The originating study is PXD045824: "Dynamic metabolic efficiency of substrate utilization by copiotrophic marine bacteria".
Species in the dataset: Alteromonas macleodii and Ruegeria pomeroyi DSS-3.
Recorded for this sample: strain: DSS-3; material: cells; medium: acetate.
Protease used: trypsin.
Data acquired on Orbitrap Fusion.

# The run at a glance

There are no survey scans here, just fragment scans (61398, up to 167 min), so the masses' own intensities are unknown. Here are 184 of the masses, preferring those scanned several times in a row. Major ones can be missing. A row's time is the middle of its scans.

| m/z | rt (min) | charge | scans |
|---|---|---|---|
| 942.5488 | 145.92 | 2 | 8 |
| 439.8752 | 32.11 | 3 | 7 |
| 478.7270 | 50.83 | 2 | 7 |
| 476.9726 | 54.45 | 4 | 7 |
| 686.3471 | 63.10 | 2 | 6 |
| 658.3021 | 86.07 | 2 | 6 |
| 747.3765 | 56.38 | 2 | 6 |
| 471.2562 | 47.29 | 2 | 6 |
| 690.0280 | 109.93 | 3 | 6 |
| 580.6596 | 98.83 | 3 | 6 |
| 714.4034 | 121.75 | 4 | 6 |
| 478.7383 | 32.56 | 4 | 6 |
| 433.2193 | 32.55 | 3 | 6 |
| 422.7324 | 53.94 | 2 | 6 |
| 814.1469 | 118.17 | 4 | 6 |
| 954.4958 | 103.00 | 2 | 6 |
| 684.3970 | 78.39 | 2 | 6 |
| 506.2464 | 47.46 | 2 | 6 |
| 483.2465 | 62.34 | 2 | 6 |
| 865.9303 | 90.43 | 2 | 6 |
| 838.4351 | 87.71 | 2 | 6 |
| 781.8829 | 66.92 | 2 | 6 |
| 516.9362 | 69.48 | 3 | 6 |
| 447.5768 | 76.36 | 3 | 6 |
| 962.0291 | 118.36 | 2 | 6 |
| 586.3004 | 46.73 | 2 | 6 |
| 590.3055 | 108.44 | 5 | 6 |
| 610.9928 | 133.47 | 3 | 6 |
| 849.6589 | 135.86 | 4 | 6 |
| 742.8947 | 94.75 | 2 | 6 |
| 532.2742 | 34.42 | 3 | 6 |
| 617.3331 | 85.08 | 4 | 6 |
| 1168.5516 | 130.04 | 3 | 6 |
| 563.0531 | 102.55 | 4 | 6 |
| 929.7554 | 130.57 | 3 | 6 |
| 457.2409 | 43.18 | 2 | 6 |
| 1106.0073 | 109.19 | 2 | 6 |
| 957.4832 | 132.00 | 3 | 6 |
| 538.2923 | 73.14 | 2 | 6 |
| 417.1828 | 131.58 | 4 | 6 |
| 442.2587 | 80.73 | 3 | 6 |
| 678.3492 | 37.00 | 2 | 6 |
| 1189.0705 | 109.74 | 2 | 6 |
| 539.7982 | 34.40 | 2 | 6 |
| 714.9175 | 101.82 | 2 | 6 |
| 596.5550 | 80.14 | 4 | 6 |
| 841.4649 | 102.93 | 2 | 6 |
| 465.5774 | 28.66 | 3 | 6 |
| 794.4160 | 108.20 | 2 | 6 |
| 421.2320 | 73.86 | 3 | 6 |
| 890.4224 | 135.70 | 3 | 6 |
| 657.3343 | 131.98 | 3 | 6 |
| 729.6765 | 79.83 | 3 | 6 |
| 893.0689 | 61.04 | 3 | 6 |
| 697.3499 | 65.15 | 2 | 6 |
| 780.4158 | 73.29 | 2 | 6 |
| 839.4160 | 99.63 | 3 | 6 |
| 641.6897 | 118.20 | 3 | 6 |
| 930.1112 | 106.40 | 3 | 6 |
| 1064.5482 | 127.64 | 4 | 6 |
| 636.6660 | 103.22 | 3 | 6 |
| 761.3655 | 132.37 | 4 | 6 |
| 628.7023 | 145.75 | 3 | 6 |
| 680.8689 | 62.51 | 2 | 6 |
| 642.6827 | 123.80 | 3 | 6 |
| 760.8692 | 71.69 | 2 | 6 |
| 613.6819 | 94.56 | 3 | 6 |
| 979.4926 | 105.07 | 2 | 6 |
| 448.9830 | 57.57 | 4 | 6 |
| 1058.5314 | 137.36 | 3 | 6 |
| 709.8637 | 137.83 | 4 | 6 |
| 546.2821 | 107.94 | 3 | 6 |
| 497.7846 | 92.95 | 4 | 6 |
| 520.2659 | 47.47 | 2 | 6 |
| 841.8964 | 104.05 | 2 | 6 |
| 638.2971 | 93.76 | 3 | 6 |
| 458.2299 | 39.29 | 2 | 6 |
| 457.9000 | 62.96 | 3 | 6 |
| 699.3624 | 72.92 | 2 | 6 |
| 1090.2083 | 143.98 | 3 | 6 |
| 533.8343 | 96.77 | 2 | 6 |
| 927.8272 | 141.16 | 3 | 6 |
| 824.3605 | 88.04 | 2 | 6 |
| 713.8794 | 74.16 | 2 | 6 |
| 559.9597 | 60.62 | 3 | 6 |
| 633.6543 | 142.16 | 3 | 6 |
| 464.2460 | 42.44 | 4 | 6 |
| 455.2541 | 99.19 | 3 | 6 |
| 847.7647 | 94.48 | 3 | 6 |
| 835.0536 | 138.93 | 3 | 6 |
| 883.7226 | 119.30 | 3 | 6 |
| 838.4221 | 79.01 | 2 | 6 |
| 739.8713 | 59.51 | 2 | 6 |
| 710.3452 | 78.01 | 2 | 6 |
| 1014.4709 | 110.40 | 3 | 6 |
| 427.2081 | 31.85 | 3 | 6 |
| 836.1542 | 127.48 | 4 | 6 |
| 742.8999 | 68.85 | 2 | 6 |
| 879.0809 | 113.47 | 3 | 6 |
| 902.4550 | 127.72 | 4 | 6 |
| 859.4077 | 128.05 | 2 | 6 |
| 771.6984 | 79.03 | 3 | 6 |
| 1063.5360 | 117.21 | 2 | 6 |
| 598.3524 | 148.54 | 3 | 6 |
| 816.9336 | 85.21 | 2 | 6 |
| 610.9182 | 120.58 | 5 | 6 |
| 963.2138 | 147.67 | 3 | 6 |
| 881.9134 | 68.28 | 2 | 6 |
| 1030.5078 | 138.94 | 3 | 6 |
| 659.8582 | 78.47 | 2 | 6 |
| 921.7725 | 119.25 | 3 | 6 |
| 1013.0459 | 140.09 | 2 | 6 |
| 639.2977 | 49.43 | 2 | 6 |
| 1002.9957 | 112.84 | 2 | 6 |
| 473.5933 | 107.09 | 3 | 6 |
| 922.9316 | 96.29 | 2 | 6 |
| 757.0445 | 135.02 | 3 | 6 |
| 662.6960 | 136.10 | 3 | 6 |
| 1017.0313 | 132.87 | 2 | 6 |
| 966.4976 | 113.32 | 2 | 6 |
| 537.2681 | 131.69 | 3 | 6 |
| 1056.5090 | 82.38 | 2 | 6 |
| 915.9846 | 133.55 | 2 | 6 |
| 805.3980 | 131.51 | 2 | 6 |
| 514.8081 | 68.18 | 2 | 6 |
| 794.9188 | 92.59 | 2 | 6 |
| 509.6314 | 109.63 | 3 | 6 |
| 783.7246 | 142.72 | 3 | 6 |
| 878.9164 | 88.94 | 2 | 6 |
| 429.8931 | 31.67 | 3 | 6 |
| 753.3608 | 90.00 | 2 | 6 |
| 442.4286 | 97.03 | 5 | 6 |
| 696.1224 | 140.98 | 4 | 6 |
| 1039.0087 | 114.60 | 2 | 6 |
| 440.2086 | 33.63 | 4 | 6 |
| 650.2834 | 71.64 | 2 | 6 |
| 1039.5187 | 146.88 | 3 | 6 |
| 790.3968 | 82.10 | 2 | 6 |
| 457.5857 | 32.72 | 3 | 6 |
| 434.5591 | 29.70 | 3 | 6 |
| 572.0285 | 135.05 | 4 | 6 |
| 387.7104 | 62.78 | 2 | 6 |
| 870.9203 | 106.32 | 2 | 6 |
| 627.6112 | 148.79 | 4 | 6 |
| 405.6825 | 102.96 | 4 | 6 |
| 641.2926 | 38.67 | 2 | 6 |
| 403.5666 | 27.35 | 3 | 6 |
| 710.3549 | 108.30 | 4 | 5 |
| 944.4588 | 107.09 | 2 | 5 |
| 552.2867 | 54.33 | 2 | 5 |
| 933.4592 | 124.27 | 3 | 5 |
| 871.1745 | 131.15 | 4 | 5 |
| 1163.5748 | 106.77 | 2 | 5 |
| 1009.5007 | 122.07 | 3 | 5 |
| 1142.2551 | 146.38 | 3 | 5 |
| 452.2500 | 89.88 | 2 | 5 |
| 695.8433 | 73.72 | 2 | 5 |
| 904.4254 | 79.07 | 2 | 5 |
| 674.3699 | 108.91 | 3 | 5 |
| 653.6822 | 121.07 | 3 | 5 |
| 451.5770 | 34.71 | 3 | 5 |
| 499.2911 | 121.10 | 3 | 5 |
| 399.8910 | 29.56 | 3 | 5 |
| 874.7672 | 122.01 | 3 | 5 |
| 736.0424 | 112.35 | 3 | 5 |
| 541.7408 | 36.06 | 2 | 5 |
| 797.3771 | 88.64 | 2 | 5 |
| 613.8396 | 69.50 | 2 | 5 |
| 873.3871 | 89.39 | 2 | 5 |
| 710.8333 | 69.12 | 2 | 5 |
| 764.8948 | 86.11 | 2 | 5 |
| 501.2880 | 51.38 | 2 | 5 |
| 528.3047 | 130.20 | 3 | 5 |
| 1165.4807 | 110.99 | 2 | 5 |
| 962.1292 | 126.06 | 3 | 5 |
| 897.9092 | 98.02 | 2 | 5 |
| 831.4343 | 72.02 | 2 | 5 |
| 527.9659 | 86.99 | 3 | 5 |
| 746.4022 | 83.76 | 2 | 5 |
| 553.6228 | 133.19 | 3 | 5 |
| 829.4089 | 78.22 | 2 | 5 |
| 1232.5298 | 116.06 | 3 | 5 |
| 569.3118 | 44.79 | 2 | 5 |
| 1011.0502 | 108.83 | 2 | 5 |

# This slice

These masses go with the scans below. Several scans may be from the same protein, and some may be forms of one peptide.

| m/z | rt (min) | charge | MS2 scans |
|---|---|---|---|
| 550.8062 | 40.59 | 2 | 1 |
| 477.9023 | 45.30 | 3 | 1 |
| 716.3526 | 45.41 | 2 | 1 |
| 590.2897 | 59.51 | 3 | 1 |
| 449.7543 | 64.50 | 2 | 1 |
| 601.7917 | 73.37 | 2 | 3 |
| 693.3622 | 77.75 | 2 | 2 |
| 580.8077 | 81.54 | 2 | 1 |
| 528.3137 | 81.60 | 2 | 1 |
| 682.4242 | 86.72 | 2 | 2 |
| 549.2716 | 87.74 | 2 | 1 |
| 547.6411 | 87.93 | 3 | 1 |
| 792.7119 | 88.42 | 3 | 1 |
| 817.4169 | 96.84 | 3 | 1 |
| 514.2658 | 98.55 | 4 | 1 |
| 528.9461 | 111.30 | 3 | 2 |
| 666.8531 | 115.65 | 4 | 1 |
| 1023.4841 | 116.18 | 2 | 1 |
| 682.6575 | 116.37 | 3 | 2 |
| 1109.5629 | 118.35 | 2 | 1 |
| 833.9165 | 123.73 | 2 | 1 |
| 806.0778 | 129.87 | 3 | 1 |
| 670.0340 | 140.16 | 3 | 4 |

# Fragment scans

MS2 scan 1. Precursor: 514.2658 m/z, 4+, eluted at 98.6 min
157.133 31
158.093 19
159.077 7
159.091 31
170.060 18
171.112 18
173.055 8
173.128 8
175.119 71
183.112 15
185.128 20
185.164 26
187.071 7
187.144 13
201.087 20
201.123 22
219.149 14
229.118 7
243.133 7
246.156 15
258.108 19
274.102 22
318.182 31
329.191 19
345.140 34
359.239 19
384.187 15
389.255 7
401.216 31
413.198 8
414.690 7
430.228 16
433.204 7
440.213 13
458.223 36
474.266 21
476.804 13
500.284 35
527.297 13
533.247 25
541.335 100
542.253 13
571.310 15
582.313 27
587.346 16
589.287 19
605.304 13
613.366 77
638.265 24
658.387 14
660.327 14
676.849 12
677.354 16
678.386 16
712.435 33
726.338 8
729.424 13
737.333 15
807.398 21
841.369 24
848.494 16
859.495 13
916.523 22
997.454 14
Best hit: HFVSHYGAPSIEAALEVAR - 90%
From: Uncharacterized protein (SPO1805, Q5LSG3)
Assignments: y1-NH3+ at 158.093 | y1+ at 175.119 | y2+ at 246.156 | b7++ at 414.690 | y4+ at 474.266 | b10-H2O++ at 533.247 | b10++ at 542.253 | y5+ at 587.346 | y6+ at 658.387 | y7+ at 729.424
Apparently also in the isolation window: ISGEALMGDQGFGLHPPTVK (4+), giving b2+ at 201.123 | b5+ at 458.223 | y5+ at 541.335 | b6+ at 571.310 | y8+ at 848.494

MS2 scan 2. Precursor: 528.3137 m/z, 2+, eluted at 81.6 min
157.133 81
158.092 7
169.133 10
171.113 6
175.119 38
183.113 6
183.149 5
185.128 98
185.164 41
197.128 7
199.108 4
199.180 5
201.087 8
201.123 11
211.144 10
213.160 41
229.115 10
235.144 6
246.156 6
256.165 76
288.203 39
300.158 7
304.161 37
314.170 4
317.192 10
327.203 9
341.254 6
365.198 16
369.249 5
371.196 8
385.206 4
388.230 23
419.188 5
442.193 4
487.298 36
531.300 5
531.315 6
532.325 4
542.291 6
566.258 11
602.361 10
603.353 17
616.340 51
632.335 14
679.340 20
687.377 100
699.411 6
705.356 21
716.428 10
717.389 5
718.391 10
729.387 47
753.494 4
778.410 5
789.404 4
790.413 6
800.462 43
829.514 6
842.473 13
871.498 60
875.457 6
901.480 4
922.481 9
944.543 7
Best hit: ALALAEVAAAR - 99%
From: DNA polymerase III, delta prime subunit, putative (SPO2741, Q5LPV8)
Assignments: a2+ at 157.133 | y1-NH3+ at 158.092 | internal-VA at 171.113 | y1+ at 175.119 | b2+ at 185.128 | internal-AE at 201.087 | y2+ at 246.156 | b3+ at 256.165 | y6-NH3++ at 300.158 | internal-LAE at 314.170 | y3+ at 317.192 | a4+ at 341.254 | b4+ at 369.249 | internal-ALAE at 385.206 | y4+ at 388.230 | y5+ at 487.298 | y6+ at 616.340 | y7+ at 687.377 | y8+ at 800.462 | y9+ at 871.498

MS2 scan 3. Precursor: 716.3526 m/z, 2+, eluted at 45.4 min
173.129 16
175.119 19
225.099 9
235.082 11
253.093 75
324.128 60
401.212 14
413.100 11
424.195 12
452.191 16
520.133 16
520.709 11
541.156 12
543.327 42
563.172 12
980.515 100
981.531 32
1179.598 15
Best hit: DHAQPQPDTPGLR - 90%
From: Glyoxalase family protein (SPO2584, Q5LQA9)
Assignments: y1+ at 175.119 | a2+ at 225.099 | b2-H2O+ at 235.082 | b2+ at 253.093 | b3+ at 324.128 | a4+ at 424.195 | b4+ at 452.191 | y5+ at 543.327 | y9+ at 980.515 | y11+ at 1179.598

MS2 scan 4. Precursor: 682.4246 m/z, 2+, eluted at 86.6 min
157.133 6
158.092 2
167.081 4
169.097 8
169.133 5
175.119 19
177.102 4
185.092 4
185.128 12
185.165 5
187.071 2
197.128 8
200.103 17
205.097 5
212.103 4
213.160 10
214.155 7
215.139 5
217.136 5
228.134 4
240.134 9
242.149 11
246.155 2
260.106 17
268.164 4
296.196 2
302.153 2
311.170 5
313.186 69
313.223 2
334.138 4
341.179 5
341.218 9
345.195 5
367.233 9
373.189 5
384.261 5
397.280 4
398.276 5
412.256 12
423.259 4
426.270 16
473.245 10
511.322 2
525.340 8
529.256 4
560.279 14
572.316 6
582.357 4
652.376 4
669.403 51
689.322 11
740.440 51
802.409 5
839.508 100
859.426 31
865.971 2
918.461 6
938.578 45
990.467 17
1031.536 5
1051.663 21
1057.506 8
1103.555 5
Best hit: IAQLVVAPVVQAR - 99%
From: Deoxyuridine 5'-triphosphate nucleotidohydrolase (dut, Q5LWD3)
Assignments: a2+ at 157.133 | y1-NH3+ at 158.092 | internal-AP at 169.097 | internal-PV-CO at 169.133 | y1+ at 175.119 | b2+ at 185.128 | internal-LV-CO at 185.165 | internal-PV at 197.128 | internal-AQ at 200.103 | internal-LV at 213.160 | internal-QL-CO at 214.155 | internal-VQ at 228.134 | internal-QL at 242.149 | y2+ at 246.155 | internal-VAP at 268.164 | internal-PVV at 296.196 | b3+ at 313.186 | internal-QLV at 341.218 | internal-VVAP at 367.233 | a4+ at 398.276 | internal-AQLV at 412.256 | b4+ at 426.270 | b5+ at 525.340 | y6-NH3+ at 652.376 | y6+ at 669.403 | y7+ at 740.440 | y8+ at 839.508 | y9+ at 938.578 | y10+ at 1051.663
Apparently also in the isolation window: AGMLMGLESPSNR (2+), giving b3+ at 260.106 | b4+ at 373.189 | y4+ at 473.245 | y5+ at 560.279 | y6+ at 689.322 | y7+ at 802.409 | y8+ at 859.426 | y9+ at 990.467 | y10+ at 1103.555

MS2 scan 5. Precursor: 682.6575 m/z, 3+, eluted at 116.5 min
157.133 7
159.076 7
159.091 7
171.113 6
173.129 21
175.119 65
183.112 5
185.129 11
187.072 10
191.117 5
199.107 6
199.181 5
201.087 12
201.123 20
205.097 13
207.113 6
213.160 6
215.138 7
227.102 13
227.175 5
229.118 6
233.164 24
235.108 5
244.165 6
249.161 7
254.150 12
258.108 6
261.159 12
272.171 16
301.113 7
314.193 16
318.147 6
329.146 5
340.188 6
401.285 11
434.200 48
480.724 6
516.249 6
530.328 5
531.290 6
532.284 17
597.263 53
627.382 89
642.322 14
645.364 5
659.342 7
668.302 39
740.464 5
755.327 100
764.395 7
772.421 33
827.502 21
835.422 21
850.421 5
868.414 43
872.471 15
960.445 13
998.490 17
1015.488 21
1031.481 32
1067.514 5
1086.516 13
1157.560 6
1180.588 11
Best hit: LFGQDAAEQAFLSAYGSDR - 99%
From: DNA polymerase III, delta prime subunit, putative (SPO2741, Q5LPV8)
Assignments: internal-SA at 159.076 | internal-LS-CO at 173.129 | y1+ at 175.119 | internal-LS-H2O at 183.112 | internal-DA at 187.072 | internal-AE at 201.087 | internal-LS at 201.123 | internal-FG at 205.097 | internal-AY-CO at 207.113 | a2+ at 233.164 | internal-AY at 235.108 | internal-EQ at 258.108 | b2+ at 261.159 | internal-GQD at 301.113 | internal-AEQ at 329.146 | y4+ at 434.200 | y5+ at 597.263 | y6+ at 668.302 | y7+ at 755.327 | y8+ at 868.414 | b9+ at 960.445 | y9+ at 1015.488 | b10+ at 1031.481 | y10+ at 1086.516

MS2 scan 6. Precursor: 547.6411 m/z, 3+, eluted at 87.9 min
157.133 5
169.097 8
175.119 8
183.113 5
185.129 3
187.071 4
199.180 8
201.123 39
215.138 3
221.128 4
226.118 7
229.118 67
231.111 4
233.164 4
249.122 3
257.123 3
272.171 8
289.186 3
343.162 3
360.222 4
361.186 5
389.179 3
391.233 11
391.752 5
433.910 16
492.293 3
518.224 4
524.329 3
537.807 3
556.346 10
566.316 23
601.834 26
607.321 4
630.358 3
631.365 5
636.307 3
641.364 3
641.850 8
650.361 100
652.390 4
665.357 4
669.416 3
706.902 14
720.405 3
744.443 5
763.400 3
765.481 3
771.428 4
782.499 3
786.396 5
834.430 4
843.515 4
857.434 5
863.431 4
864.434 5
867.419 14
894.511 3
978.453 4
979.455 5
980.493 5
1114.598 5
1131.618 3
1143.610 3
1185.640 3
Best hit: VEIPAGYEIQIRPR - 99%
From: Deoxyuridine 5'-triphosphate nucleotidohydrolase (dut, Q5LWD3)
Assignments: internal-PA at 169.097 | y1+ at 175.119 | a2+ at 201.123 | internal-PAG at 226.118 | b2+ at 229.118 | y2+ at 272.171 | internal-PAGY at 389.179 | y6++ at 391.752 | y11+++ at 433.910 | internal-PAGYE at 518.224 | y4-NH3+ at 524.329 | y8++ at 537.807 | y9++ at 566.316 | y10++ at 601.834 | y11-NH3++ at 641.850 | y11++ at 650.361 | y5-NH3+ at 652.390 | y5+ at 669.416 | y12++ at 706.902 | y13++ at 771.428 | y6+ at 782.499 | y7-NH3+ at 894.511 | y9-NH3+ at 1114.598 | y9+ at 1131.618 | y10-NH3+ at 1185.640

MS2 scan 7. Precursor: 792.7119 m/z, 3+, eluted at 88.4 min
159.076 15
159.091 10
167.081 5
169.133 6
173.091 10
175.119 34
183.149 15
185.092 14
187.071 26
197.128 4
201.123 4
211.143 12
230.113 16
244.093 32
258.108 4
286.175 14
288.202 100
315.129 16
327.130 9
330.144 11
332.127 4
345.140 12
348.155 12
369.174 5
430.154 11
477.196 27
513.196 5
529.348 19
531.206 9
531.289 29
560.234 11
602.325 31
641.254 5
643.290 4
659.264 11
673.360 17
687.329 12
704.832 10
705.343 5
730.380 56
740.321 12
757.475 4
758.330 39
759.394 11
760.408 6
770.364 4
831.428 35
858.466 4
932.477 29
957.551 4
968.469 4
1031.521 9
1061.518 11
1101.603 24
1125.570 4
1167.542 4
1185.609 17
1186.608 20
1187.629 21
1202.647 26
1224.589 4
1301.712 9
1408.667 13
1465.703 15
Best hit: DAGADTQVPLPSYETTGAAGADIR - 99%
From: Deoxyuridine 5'-triphosphate nucleotidohydrolase (dut, Q5LWD3)
Assignments: a2+ at 159.076 | internal-PS-H2O at 167.081 | internal-VP-CO at 169.133 | y1+ at 175.119 | internal-PL-CO at 183.149 | internal-PS at 185.092 | b2+ at 187.071 | internal-VP at 197.128 | internal-PL at 211.143 | internal-TQ at 230.113 | b3+ at 244.093 | y2+ at 288.202 | b4+ at 315.129 | internal-DTQ-H2O at 327.130 | internal-PSY-H2O at 330.144 | internal-DTQ at 345.140 | internal-PSY at 348.155 | b5+ at 430.154 | internal-PSYE at 477.196 | b6-H2O+ at 513.196 | b6+ at 531.206 | y5+ at 531.289 | y6+ at 602.325 | b7-H2O+ at 641.254 | b7+ at 659.264 | y7+ at 673.360 | internal-PLPSYE at 687.329 | y14++ at 704.832 | y8+ at 730.380 | b8-H2O+ at 740.321 | b8+ at 758.330 | y9+ at 831.428 | y10+ at 932.477 | b10+ at 968.469 | y20++ at 1031.521 | y11+ at 1061.518 | y12+ at 1224.589 | y14+ at 1408.667

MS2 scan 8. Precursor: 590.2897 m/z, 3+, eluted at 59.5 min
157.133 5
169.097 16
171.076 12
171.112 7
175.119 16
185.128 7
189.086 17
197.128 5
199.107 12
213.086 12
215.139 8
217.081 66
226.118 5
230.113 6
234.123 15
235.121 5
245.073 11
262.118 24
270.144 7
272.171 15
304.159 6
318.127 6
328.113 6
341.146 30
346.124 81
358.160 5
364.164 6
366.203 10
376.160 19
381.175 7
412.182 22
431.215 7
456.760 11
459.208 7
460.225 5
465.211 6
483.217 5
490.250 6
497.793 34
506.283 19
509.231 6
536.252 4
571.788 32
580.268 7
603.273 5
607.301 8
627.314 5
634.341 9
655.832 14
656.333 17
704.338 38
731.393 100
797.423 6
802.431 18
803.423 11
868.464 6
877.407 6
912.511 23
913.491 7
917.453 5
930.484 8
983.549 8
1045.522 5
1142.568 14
Best hit: TDEIPAPDQAPGAPHPR - 99%
From: DNA polymerase III, delta prime subunit, putative (SPO2741, Q5LPV8)
Assignments: internal-PA at 169.097 | y1+ at 175.119 | a2+ at 189.086 | internal-PD at 213.086 | b2+ at 217.081 | internal-APG at 226.118 | internal-PH at 235.121 | y2+ at 272.171 | a3+ at 318.127 | b3-H2O+ at 328.113 | internal-PDQ at 341.146 | b3+ at 346.124 | internal-DEI at 358.160 | y7++ at 366.203 | internal-PAPD at 381.175 | internal-APDQ at 412.182 | a4+ at 431.215 | b4+ at 459.208 | y4+ at 506.283 | internal-PAPDQ at 509.231 | y11++ at 571.788 | internal-PAPDQA at 580.268 | y12++ at 607.301 | y6+ at 634.341 | y13++ at 655.832 | y13++ isotope at 656.333 | y7+ at 731.393 | y8+ at 802.431 | y9+ at 930.484 | y10+ at 1045.522 | y11+ at 1142.568
Apparently also in the isolation window: NFNVPAATC[Carbamidomethyl]GK (2+), giving b2+ at 262.118 | y3+ at 364.164 | b3+ at 376.160 | y4+ at 465.211 | y5+ at 536.252 | y7+ at 704.338 | y9+ at 917.453

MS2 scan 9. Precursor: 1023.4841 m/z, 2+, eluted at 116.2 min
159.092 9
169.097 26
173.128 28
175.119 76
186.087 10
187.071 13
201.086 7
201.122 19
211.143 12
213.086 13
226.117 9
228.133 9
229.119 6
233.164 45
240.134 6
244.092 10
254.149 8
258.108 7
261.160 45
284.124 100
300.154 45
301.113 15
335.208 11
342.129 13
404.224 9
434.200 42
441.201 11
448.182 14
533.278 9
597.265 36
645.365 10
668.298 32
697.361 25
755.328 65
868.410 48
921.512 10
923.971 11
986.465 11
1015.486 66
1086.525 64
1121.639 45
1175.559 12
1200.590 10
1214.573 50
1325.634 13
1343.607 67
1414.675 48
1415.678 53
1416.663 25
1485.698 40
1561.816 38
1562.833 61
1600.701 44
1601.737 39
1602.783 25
The same neutral mass as scan 5, in a different charge state and at about the same time. Shared peaks include that scan's y1+, y4+, y5+, y6+, y7+, y8+, y9+ and y10+.
Best hit: LFGQDAAEQAFLSAYGSDR - 99%
From: DNA polymerase III, delta prime subunit, putative (SPO2741, Q5LPV8)
Assignments: internal-LS-CO at 173.128 | y1+ at 175.119 | internal-GQ at 186.087 | internal-DA at 187.071 | internal-AE at 201.086 | internal-LS at 201.122 | a2+ at 233.164 | internal-QD at 244.092 | internal-EQ at 258.108 | b2+ at 261.160 | internal-GQD at 301.113 | y4+ at 434.200 | internal-FGQD at 448.182 | y5+ at 597.265 | y6+ at 668.298 | y7+ at 755.328 | y8+ at 868.410 | y9+ at 1015.486 | y10+ at 1086.525 | y11+ at 1214.573 | y12-H2O+ at 1325.634 | y12+ at 1343.607 | y13+ at 1414.675 | y13+ isotope at 1415.678 | y14+ at 1485.698 | y15+ at 1600.701

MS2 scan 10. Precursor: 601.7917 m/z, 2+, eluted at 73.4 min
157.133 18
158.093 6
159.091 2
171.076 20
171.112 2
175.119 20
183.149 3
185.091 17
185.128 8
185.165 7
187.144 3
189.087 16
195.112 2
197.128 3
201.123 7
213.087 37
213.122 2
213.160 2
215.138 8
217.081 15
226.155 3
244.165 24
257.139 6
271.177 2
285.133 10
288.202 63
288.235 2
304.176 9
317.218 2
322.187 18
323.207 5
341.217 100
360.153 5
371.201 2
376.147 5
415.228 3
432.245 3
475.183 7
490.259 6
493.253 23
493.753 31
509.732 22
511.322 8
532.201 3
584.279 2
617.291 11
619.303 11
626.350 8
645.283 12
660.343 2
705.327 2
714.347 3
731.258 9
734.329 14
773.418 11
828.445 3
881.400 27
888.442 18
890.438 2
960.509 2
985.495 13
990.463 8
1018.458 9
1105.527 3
Best hit: AIHFDESDLR - 99%
From: Uncharacterized protein (SPO1805, Q5LSG3)
Assignments: a2+ at 157.133 | y1-NH3+ at 158.093 | y1+ at 175.119 | b2+ at 185.128 | y2-NH3+ at 271.177 | y2+ at 288.202 | b3-H2O+ at 304.176 | b3+ at 322.187 | y4+ at 490.259 | y8++ at 509.732 | b5+ at 584.279 | y5+ at 619.303 | y6+ at 734.329 | y7+ at 881.400 | y8+ at 1018.458
Apparently also in the isolation window: TDPDFDGLPPK (2+), giving b2+ at 217.081 | y2+ at 244.165 | y3+ at 341.217 | y5+ at 511.322 | y6+ at 626.350 | y7+ at 773.418 | y8+ at 888.442 | y9+ at 985.495

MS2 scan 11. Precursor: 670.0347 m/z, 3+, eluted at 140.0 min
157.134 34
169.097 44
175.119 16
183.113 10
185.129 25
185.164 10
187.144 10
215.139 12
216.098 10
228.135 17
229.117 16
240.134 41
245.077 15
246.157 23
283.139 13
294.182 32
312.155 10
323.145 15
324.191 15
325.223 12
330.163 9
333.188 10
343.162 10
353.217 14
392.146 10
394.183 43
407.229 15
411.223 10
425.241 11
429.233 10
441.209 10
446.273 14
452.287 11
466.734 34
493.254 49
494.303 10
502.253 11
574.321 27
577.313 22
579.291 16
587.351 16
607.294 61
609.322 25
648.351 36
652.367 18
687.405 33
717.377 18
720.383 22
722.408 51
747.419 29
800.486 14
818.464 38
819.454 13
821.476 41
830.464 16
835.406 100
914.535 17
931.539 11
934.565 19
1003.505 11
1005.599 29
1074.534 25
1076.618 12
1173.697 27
Best hit: HGQAVNLDPAALVLDTVFK - 99%
From: DNA polymerase III, delta prime subunit, putative (SPO2741, Q5LPV8)
Assignments: internal-AL-CO at 157.134 | internal-PA at 169.097 | internal-AL at 185.129 | internal-NL at 228.135 | internal-LD at 229.117 | internal-PAA at 240.134 | y2+ at 294.182 | b3+ at 323.145 | internal-NLD at 343.162 | internal-PAAL at 353.217 | b4+ at 394.183 | internal-VLDT at 429.233 | internal-PAALV at 452.287 | b9++ at 466.734 | b5+ at 493.254 | y4+ at 494.303 | b10++ at 502.253 | y11++ at 587.351 | b6+ at 607.294 | y5+ at 609.322 | b7+ at 720.383 | y6+ at 722.408 | y7+ at 821.476 | b8+ at 835.406 | y8+ at 934.565 | b10+ at 1003.505 | y9+ at 1005.599 | b11+ at 1074.534 | y10+ at 1076.618 | y11+ at 1173.697

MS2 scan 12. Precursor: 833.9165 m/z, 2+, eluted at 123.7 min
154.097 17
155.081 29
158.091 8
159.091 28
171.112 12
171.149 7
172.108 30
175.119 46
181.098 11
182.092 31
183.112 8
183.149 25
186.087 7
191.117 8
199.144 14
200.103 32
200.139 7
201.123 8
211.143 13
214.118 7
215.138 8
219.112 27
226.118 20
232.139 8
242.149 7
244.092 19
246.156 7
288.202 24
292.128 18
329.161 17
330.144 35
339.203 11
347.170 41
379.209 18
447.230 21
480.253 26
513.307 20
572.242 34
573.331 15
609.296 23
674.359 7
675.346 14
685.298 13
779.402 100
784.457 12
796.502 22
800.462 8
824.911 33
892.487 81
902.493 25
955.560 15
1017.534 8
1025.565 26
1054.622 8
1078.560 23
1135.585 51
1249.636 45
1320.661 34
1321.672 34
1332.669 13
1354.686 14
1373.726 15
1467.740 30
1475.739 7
Best hit: QAFANGWLGLETFGR - 99%
From: Uncharacterized protein (SPO1805, Q5LSG3)
Assignments: y1-NH3+ at 158.091 | immonium W at 159.091 | internal-LG at 171.112 | a2+ at 172.108 | y1+ at 175.119 | b2-H2O+ at 182.092 | internal-AN at 186.087 | internal-AF-CO at 191.117 | b2+ at 200.103 | internal-AF at 219.112 | y2+ at 232.139 | b3-H2O+ at 329.161 | b3-NH3+ at 330.144 | b3+ at 347.170 | y3+ at 379.209 | y4+ at 480.253 | b6-NH3+ at 572.242 | y5+ at 609.296 | y7+ at 779.402 | p-H2O++ at 824.911 | y8+ at 892.487 | y9+ at 1078.560 | y10+ at 1135.585 | y11+ at 1249.636 | y12+ at 1320.661 | y12+ isotope at 1321.672 | y13+ at 1467.740

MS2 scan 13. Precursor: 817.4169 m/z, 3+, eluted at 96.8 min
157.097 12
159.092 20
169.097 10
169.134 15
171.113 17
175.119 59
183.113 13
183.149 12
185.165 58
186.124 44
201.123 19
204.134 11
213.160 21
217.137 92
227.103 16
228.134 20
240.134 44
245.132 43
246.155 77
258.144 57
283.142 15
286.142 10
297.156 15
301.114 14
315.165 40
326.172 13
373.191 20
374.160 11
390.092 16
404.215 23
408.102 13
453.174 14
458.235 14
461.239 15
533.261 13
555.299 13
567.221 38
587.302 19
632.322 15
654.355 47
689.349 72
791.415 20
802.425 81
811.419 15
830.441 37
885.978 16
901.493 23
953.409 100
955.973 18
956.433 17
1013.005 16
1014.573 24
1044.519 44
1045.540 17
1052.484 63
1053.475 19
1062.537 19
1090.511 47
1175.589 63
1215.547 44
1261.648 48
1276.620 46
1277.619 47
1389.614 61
Best hit: DGHGAELPASVQLIEAAHPVPDAR - 90%
From: MOFRL family protein (SPO2993, Q5LP57)
Assignments: y1+ at 175.119 | y2+ at 246.155 | y4+ at 458.235 | b6+ at 567.221 | y6+ at 654.355 | y7+ at 791.415 | p-H2O+++ at 811.419 | y17++ at 885.978 | y10-H2O+ at 1044.519 | b21++ at 1045.540 | y10+ at 1062.537

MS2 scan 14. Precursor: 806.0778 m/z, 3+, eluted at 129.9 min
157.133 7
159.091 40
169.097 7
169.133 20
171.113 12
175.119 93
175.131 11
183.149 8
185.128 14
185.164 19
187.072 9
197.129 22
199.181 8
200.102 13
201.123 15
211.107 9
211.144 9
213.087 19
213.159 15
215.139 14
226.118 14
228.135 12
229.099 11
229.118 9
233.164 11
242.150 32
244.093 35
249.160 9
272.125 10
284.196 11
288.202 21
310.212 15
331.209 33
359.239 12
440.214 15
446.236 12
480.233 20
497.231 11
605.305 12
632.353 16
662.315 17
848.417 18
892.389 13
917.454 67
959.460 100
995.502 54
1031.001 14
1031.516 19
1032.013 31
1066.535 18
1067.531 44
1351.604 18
Best hit: unassigned

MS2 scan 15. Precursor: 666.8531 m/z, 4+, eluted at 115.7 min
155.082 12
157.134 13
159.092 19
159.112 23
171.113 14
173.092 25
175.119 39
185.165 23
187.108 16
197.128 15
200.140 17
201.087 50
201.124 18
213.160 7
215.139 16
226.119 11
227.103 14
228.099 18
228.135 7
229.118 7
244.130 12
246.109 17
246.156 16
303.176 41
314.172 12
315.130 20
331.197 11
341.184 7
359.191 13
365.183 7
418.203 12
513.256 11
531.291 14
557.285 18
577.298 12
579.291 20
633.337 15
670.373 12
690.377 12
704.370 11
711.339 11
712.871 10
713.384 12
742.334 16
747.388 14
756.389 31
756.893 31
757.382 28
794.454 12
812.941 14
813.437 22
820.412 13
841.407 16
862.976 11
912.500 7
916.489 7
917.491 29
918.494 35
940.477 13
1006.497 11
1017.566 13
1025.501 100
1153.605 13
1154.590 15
Best hit: none found
Part of the spectrum fits: AENLDGAAVVVISSAIKPGNPELDGAR (4+), giving y1+ at 175.119 | b2+ at 201.087 | y2+ at 246.156 | y3+ at 303.176 | b3+ at 315.130 | y4+ at 418.203 | y5+ at 531.291 | b8+ at 742.334 | y7+ at 757.382 | b9+ at 841.407 | b10+ at 940.477 | y10+ at 1025.501

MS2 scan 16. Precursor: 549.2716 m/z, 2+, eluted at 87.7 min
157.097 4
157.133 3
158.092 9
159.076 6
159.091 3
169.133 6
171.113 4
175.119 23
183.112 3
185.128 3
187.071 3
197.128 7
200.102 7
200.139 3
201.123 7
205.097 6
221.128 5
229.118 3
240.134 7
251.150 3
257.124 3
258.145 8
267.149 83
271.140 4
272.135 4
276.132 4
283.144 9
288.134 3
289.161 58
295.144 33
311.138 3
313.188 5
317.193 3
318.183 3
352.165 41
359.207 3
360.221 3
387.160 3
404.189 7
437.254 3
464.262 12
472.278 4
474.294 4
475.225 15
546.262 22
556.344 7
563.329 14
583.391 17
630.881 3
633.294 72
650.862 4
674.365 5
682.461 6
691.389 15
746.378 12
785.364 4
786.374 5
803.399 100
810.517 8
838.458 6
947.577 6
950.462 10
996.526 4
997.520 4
Best hit: FFGLSAADGGR - 99%
From: DNA polymerase III, delta prime subunit, putative (SPO2741, Q5LPV8)
Assignments: y1-NH3+ at 158.092 | internal-SA at 159.076 | internal-GL at 171.113 | y1+ at 175.119 | internal-LS-H2O at 183.112 | internal-AD at 187.071 | internal-LS at 201.123 | internal-FG at 205.097 | internal-GLS-H2O at 240.134 | internal-GLS at 258.145 | a2+ at 267.149 | y3-NH3+ at 272.135 | y3+ at 289.161 | b2+ at 295.144 | internal-FGL at 318.183 | b3+ at 352.165 | y4-NH3+ at 387.160 | y4+ at 404.189 | y5+ at 475.225 | y6+ at 546.262 | y7+ at 633.294 | y8+ at 746.378 | y9-NH3+ at 786.374 | y9+ at 803.399 | y10+ at 950.462
Apparently also in the isolation window: AAQLAQLHQVPVLVR (3+), giving b3+ at 271.140 | y5+ at 583.391 | y6+ at 682.461 | y7+ at 810.517 | y8+ at 947.577

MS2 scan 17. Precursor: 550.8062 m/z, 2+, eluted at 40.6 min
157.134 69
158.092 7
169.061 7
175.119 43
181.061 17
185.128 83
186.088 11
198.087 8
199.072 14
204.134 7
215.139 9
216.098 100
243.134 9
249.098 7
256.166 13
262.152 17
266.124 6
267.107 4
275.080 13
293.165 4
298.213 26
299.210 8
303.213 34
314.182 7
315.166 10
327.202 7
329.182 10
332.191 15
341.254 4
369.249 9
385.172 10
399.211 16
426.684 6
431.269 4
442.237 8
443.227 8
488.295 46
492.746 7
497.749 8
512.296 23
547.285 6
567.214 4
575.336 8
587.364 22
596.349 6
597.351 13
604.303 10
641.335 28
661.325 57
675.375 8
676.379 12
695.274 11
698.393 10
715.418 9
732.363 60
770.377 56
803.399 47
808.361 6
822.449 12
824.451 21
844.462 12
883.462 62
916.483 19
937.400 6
Best hit: AILAAGGSQQGK - 99%
From: Glyoxalase family protein (SPO2584, Q5LQA9)
Assignments: a2+ at 157.134 | b2+ at 185.128 | internal-AGG at 186.088 | y2+ at 204.134 | internal-LAA at 256.166 | b3+ at 298.213 | y3-H2O+ at 314.182 | y3-NH3+ at 315.166 | y3+ at 332.191 | a4+ at 341.254 | b4+ at 369.249 | y4-H2O+ at 442.237 | y4-NH3+ at 443.227 | y5+ at 547.285 | y6+ at 604.303 | y7+ at 661.325 | y8+ at 732.363 | y9+ at 803.399 | y10+ at 916.483

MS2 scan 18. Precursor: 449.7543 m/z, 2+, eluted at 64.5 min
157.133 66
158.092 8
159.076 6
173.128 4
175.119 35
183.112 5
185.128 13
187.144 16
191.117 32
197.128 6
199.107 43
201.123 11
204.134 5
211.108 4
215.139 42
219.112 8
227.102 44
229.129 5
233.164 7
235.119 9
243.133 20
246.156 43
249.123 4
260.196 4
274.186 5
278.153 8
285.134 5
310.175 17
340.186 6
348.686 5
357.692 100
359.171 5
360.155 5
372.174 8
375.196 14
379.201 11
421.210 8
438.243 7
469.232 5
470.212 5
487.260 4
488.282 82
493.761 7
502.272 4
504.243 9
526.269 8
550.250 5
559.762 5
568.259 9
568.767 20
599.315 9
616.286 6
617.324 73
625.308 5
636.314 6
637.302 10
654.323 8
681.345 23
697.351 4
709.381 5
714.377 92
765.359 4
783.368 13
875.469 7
Best hit: AIPELEAR - 99%
From: Phytoene synthase (SPO2129, Q5LRJ8)
Assignments: a2+ at 157.133 | y1-NH3+ at 158.092 | y1+ at 175.119 | b2+ at 185.128 | internal-PE-CO at 199.107 | internal-EL-CO at 215.139 | internal-PE at 227.102 | y2-NH3+ at 229.129 | internal-EL at 243.133 | y2+ at 246.156 | internal-IPE at 340.186 | y6-H2O++ at 348.686 | y6++ at 357.692 | internal-ELE at 372.174 | y3+ at 375.196 | internal-PELE at 469.232 | y4+ at 488.282 | y5-H2O+ at 599.315 | y5+ at 617.324 | y6-NH3+ at 697.351 | y6+ at 714.377

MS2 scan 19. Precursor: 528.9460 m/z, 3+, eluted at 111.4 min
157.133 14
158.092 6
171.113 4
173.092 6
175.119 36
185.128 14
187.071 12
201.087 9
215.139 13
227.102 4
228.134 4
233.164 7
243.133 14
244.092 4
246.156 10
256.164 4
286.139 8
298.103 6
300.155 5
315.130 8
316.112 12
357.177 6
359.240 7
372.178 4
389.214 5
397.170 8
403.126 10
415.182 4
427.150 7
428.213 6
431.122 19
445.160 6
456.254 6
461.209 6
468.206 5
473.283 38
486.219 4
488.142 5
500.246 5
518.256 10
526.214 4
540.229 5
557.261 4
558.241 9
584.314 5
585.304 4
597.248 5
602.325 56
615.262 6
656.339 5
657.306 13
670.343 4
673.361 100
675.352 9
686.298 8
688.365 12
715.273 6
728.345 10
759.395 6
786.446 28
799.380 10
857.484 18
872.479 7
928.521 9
Best hit: IEEGEVAALAENLAR - 99%
From: Uncharacterized protein (SPO1805, Q5LSG3)
Assignments: internal-AL-CO at 157.133 | y1-NH3+ at 158.092 | internal-VA at 171.113 | internal-AE-CO at 173.092 | y1+ at 175.119 | internal-AL at 185.128 | internal-EG at 187.071 | internal-AE at 201.087 | a2+ at 215.139 | internal-NL at 228.134 | b2+ at 243.133 | internal-EN at 244.092 | y2+ at 246.156 | internal-AAL at 256.164 | internal-GEV at 286.139 | internal-EEG-H2O at 298.103 | internal-EVA at 300.155 | internal-AEN at 315.130 | internal-EEG at 316.112 | internal-ENL at 357.177 | y3+ at 359.240 | b3+ at 372.178 | internal-EGEV at 415.182 | internal-LAEN at 428.213 | internal-EEGE at 445.160 | y4-NH3+ at 456.254 | y4+ at 473.283 | b5-H2O+ at 540.229 | b5+ at 558.241 | y5-H2O+ at 584.314 | y5-NH3+ at 585.304 | y5+ at 602.325 | y6-NH3+ at 656.339 | b6+ at 657.306 | y6+ at 673.361 | b7+ at 728.345 | y7+ at 786.446 | b8+ at 799.380 | y8+ at 857.484 | y9+ at 928.521

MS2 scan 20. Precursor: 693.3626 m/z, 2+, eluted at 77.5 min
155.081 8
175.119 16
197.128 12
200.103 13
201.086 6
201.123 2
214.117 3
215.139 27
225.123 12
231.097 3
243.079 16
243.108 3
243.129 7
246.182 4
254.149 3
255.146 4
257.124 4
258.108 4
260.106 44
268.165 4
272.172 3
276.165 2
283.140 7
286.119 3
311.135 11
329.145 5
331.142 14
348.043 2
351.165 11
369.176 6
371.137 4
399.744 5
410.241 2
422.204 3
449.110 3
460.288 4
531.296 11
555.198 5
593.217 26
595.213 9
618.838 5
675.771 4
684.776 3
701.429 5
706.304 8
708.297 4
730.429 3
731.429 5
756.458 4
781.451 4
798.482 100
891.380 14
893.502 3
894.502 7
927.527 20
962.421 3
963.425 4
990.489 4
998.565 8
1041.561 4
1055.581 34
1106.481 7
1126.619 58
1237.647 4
Best hit: MQAGAEPGLAAITR - 99%
From: DNA polymerase III, delta prime subunit, putative (SPO2741, Q5LPV8)
Assignments: internal-PG at 155.081 | y1+ at 175.119 | internal-IT-H2O at 197.128 | internal-QA at 200.103 | internal-AE at 201.086 | internal-IT at 215.139 | b2-NH3+ at 243.079 | internal-QAG at 257.124 | internal-GAE at 258.108 | b2+ at 260.106 | internal-PGL at 268.165 | y2+ at 276.165 | internal-AGAE at 329.145 | b3+ at 331.142 | b4-NH3+ at 371.137 | y8++ at 399.744 | internal-PGLAA at 410.241 | y4+ at 460.288 | y13-H2O++ at 618.838 | y7+ at 701.429 | y8-NH3+ at 781.451 | y8+ at 798.482 | y9+ at 927.527 | y10+ at 998.565 | y11+ at 1055.581 | y12+ at 1126.619 | y13-NH3+ at 1237.647

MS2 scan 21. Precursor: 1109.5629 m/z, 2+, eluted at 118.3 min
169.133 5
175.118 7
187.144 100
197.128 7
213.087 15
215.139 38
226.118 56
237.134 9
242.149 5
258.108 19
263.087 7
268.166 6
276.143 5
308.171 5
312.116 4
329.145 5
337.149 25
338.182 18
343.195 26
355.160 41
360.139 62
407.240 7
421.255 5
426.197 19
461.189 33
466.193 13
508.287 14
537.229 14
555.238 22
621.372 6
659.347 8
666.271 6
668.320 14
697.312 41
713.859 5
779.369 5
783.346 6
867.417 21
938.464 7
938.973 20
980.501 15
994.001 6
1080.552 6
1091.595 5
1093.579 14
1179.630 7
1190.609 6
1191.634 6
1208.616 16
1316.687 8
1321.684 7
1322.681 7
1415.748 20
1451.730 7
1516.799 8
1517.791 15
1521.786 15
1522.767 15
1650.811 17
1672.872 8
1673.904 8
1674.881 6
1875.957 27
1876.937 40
Best hit: TIQPQEAELDLLAVHVTPDE - 99%
From: Uncharacterized protein (SPO1805, Q5LSG3)
Assignments: a2+ at 187.144 | b2-H2O+ at 197.128 | internal-PD at 213.087 | b2+ at 215.139 | internal-QP at 226.118 | internal-VH at 237.134 | internal-IQ at 242.149 | internal-QE at 258.108 | y2+ at 263.087 | internal-AVH at 308.171 | internal-QEA at 329.145 | internal-PQE-H2O at 337.149 | internal-HVT at 338.182 | b3+ at 343.195 | internal-PQE at 355.160 | y3+ at 360.139 | internal-AVHV at 407.240 | internal-LAVH at 421.255 | internal-PQEA at 426.197 | y4+ at 461.189 | internal-PQEAE at 555.238 | internal-PQEAEL at 668.320 | y6+ at 697.312 | y8+ at 867.417 | y17++ at 938.464 | y9+ at 980.501 | y18-NH3++ at 994.001 | y10+ at 1093.579 | y11-H2O+ at 1190.609 | y11+ at 1208.616 | y12+ at 1321.684 | y12+ isotope at 1322.681 | b14+ at 1521.786 | y15+ at 1650.811 | y17+ at 1875.957

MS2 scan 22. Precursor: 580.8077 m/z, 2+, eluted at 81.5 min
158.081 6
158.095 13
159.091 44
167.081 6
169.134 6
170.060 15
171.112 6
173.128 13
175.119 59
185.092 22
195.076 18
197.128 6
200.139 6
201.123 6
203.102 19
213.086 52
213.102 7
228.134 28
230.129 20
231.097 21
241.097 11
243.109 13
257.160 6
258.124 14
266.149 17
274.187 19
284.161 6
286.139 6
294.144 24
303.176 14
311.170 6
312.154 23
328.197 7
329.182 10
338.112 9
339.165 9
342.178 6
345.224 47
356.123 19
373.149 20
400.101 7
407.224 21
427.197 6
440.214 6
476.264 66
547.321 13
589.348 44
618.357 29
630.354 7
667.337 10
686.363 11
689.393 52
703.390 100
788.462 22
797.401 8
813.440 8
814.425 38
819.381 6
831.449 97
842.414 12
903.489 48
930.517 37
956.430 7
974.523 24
Best hit: WADVAATISAR - 99%
From: DNA polymerase III, delta prime subunit, putative (SPO2741, Q5LPV8)
Assignments: y1-NH3+ at 158.095 | immonium W at 159.091 | y1+ at 175.119 | a2+ at 230.129 | b2+ at 258.124 | internal-ADV at 286.139 | b3+ at 373.149 | y5+ at 547.321 | y6+ at 618.357 | y7+ at 689.393 | y8+ at 788.462 | y9+ at 903.489 | y10+ at 974.523
Apparently also in the isolation window: ETVQNLMAVR (2+), giving b2+ at 231.097 | y2+ at 274.187 | y3+ at 345.224 | y4+ at 476.264 | y5+ at 589.348 | y6+ at 703.390 | y7+ at 831.449 | y8+ at 930.517

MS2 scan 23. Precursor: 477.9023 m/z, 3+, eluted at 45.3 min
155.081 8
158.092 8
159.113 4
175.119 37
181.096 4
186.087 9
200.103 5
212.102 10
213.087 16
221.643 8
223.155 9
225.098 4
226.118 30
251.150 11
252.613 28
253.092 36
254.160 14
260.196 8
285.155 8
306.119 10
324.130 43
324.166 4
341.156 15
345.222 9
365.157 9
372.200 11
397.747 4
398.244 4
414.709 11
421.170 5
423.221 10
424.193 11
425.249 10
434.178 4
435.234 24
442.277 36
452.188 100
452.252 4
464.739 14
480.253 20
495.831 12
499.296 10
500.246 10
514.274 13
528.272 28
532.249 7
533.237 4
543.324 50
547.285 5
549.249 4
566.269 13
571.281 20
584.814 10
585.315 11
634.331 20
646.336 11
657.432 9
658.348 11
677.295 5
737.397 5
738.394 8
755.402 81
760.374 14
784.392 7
The same neutral mass as scan 3, in a different charge state and at about the same time. The peaks in common include scan 3's b2+, b3+, b4+, y1+ and y5+.
Best hit: DHAQPQPDTPGLR - 99%
From: Glyoxalase family protein (SPO2584, Q5LQA9)
Assignments: internal-PG at 155.081 | y1-NH3+ at 158.092 | y1+ at 175.119 | internal-AQ at 200.103 | internal-PD at 213.087 | y4++ at 221.643 | a2+ at 225.098 | internal-QP at 226.118 | b2+ at 253.092 | b3-H2O+ at 306.119 | b3+ at 324.130 | y3+ at 345.222 | a4+ at 424.193 | y4-NH3+ at 425.249 | b4-H2O+ at 434.178 | y4+ at 442.277 | b4+ at 452.188 | y5+ at 543.324 | b5+ at 549.249 | y6+ at 658.348 | b6+ at 677.295 | y7-H2O+ at 737.397 | y7+ at 755.402
Apparently also in the isolation window: VRDEAVGGPNPYR (3+), giving y3+ at 435.234 | b4+ at 500.246 | b5+ at 571.281 | y7+ at 760.374 | b8+ at 784.392

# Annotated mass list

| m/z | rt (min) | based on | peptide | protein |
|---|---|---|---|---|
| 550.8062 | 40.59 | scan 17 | AILAAGGSQQGK | Glyoxalase family protein (Q5LQA9) |
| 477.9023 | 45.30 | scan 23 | DHAQPQPDTPGLR | Glyoxalase family protein (Q5LQA9) |
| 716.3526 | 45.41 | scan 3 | DHAQPQPDTPGLR | Glyoxalase family protein (Q5LQA9) |
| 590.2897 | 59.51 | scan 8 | TDEIPAPDQAPGAPHPR | DNA polymerase III, delta prime subunit, putative (Q5LPV8) |
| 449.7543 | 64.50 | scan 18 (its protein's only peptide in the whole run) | AIPELEAR | Phytoene synthase (Q5LRJ8) (rests on one peptide) |
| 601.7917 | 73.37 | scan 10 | AIHFDESDLR | Uncharacterized protein (Q5LSG3) |
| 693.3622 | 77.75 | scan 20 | MQAGAEPGLAAITR | DNA polymerase III, delta prime subunit, putative (Q5LPV8) |
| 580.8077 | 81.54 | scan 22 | WADVAATISAR | DNA polymerase III, delta prime subunit, putative (Q5LPV8) |
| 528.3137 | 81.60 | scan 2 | ALALAEVAAAR | DNA polymerase III, delta prime subunit, putative (Q5LPV8) |
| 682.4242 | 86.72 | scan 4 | IAQLVVAPVVQAR | dut |
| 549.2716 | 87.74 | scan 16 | FFGLSAADGGR | DNA polymerase III, delta prime subunit, putative (Q5LPV8) |
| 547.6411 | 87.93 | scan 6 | VEIPAGYEIQIRPR | dut |
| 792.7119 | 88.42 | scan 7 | DAGADTQVPLPSYETTGAAGADIR | dut |
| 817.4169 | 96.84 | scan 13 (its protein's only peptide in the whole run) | DGHGAELPASVQLIEAAHPVPDAR | MOFRL family protein (Q5LP57) (rests on one peptide) |
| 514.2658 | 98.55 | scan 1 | HFVSHYGAPSIEAALEVAR | Uncharacterized protein (Q5LSG3) |
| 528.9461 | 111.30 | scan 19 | IEEGEVAALAENLAR | Uncharacterized protein (Q5LSG3) |
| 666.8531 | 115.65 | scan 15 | unknown | - |
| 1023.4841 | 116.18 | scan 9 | LFGQDAAEQAFLSAYGSDR | DNA polymerase III, delta prime subunit, putative (Q5LPV8) |
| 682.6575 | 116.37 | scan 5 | LFGQDAAEQAFLSAYGSDR | DNA polymerase III, delta prime subunit, putative (Q5LPV8) |
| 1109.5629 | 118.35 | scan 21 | TIQPQEAELDLLAVHVTPDE | Uncharacterized protein (Q5LSG3) |
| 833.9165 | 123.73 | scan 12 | QAFANGWLGLETFGR | Uncharacterized protein (Q5LSG3) |
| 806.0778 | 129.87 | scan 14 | unknown | - |
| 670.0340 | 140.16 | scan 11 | HGQAVNLDPAALVLDTVFK | DNA polymerase III, delta prime subunit, putative (Q5LPV8) |

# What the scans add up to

- Scans 1, 10, 12, 19 and 21: 5 peptides of Uncharacterized protein (SPO1805, Q5LSG3). These scans cover residues 6-15, 48-62, 71-104 and 140-159 of its 159 residues.
- Scans 2, 5, 8, 9, 11, 16, 20 and 22: 7 peptides of DNA polymerase III, delta prime subunit, putative (SPO2741, Q5LPV8). These scans cover residues 2-18, 23-41, 100-113, 136-146, 268-278, 333-343 and 346-364 of its 373 residues.
- Scans 3, 17 and 23: 2 peptides of Glyoxalase family protein (SPO2584, Q5LQA9). These scans cover residues 76-88 and 103-114 of its 143 residues.
- Scans 4, 6 and 7: 3 peptides of Deoxyuridine 5'-triphosphate nucleotidohydrolase (dut, Q5LWD3). These scans cover residues 9-32, 57-70 and 116-128 of its 151 residues.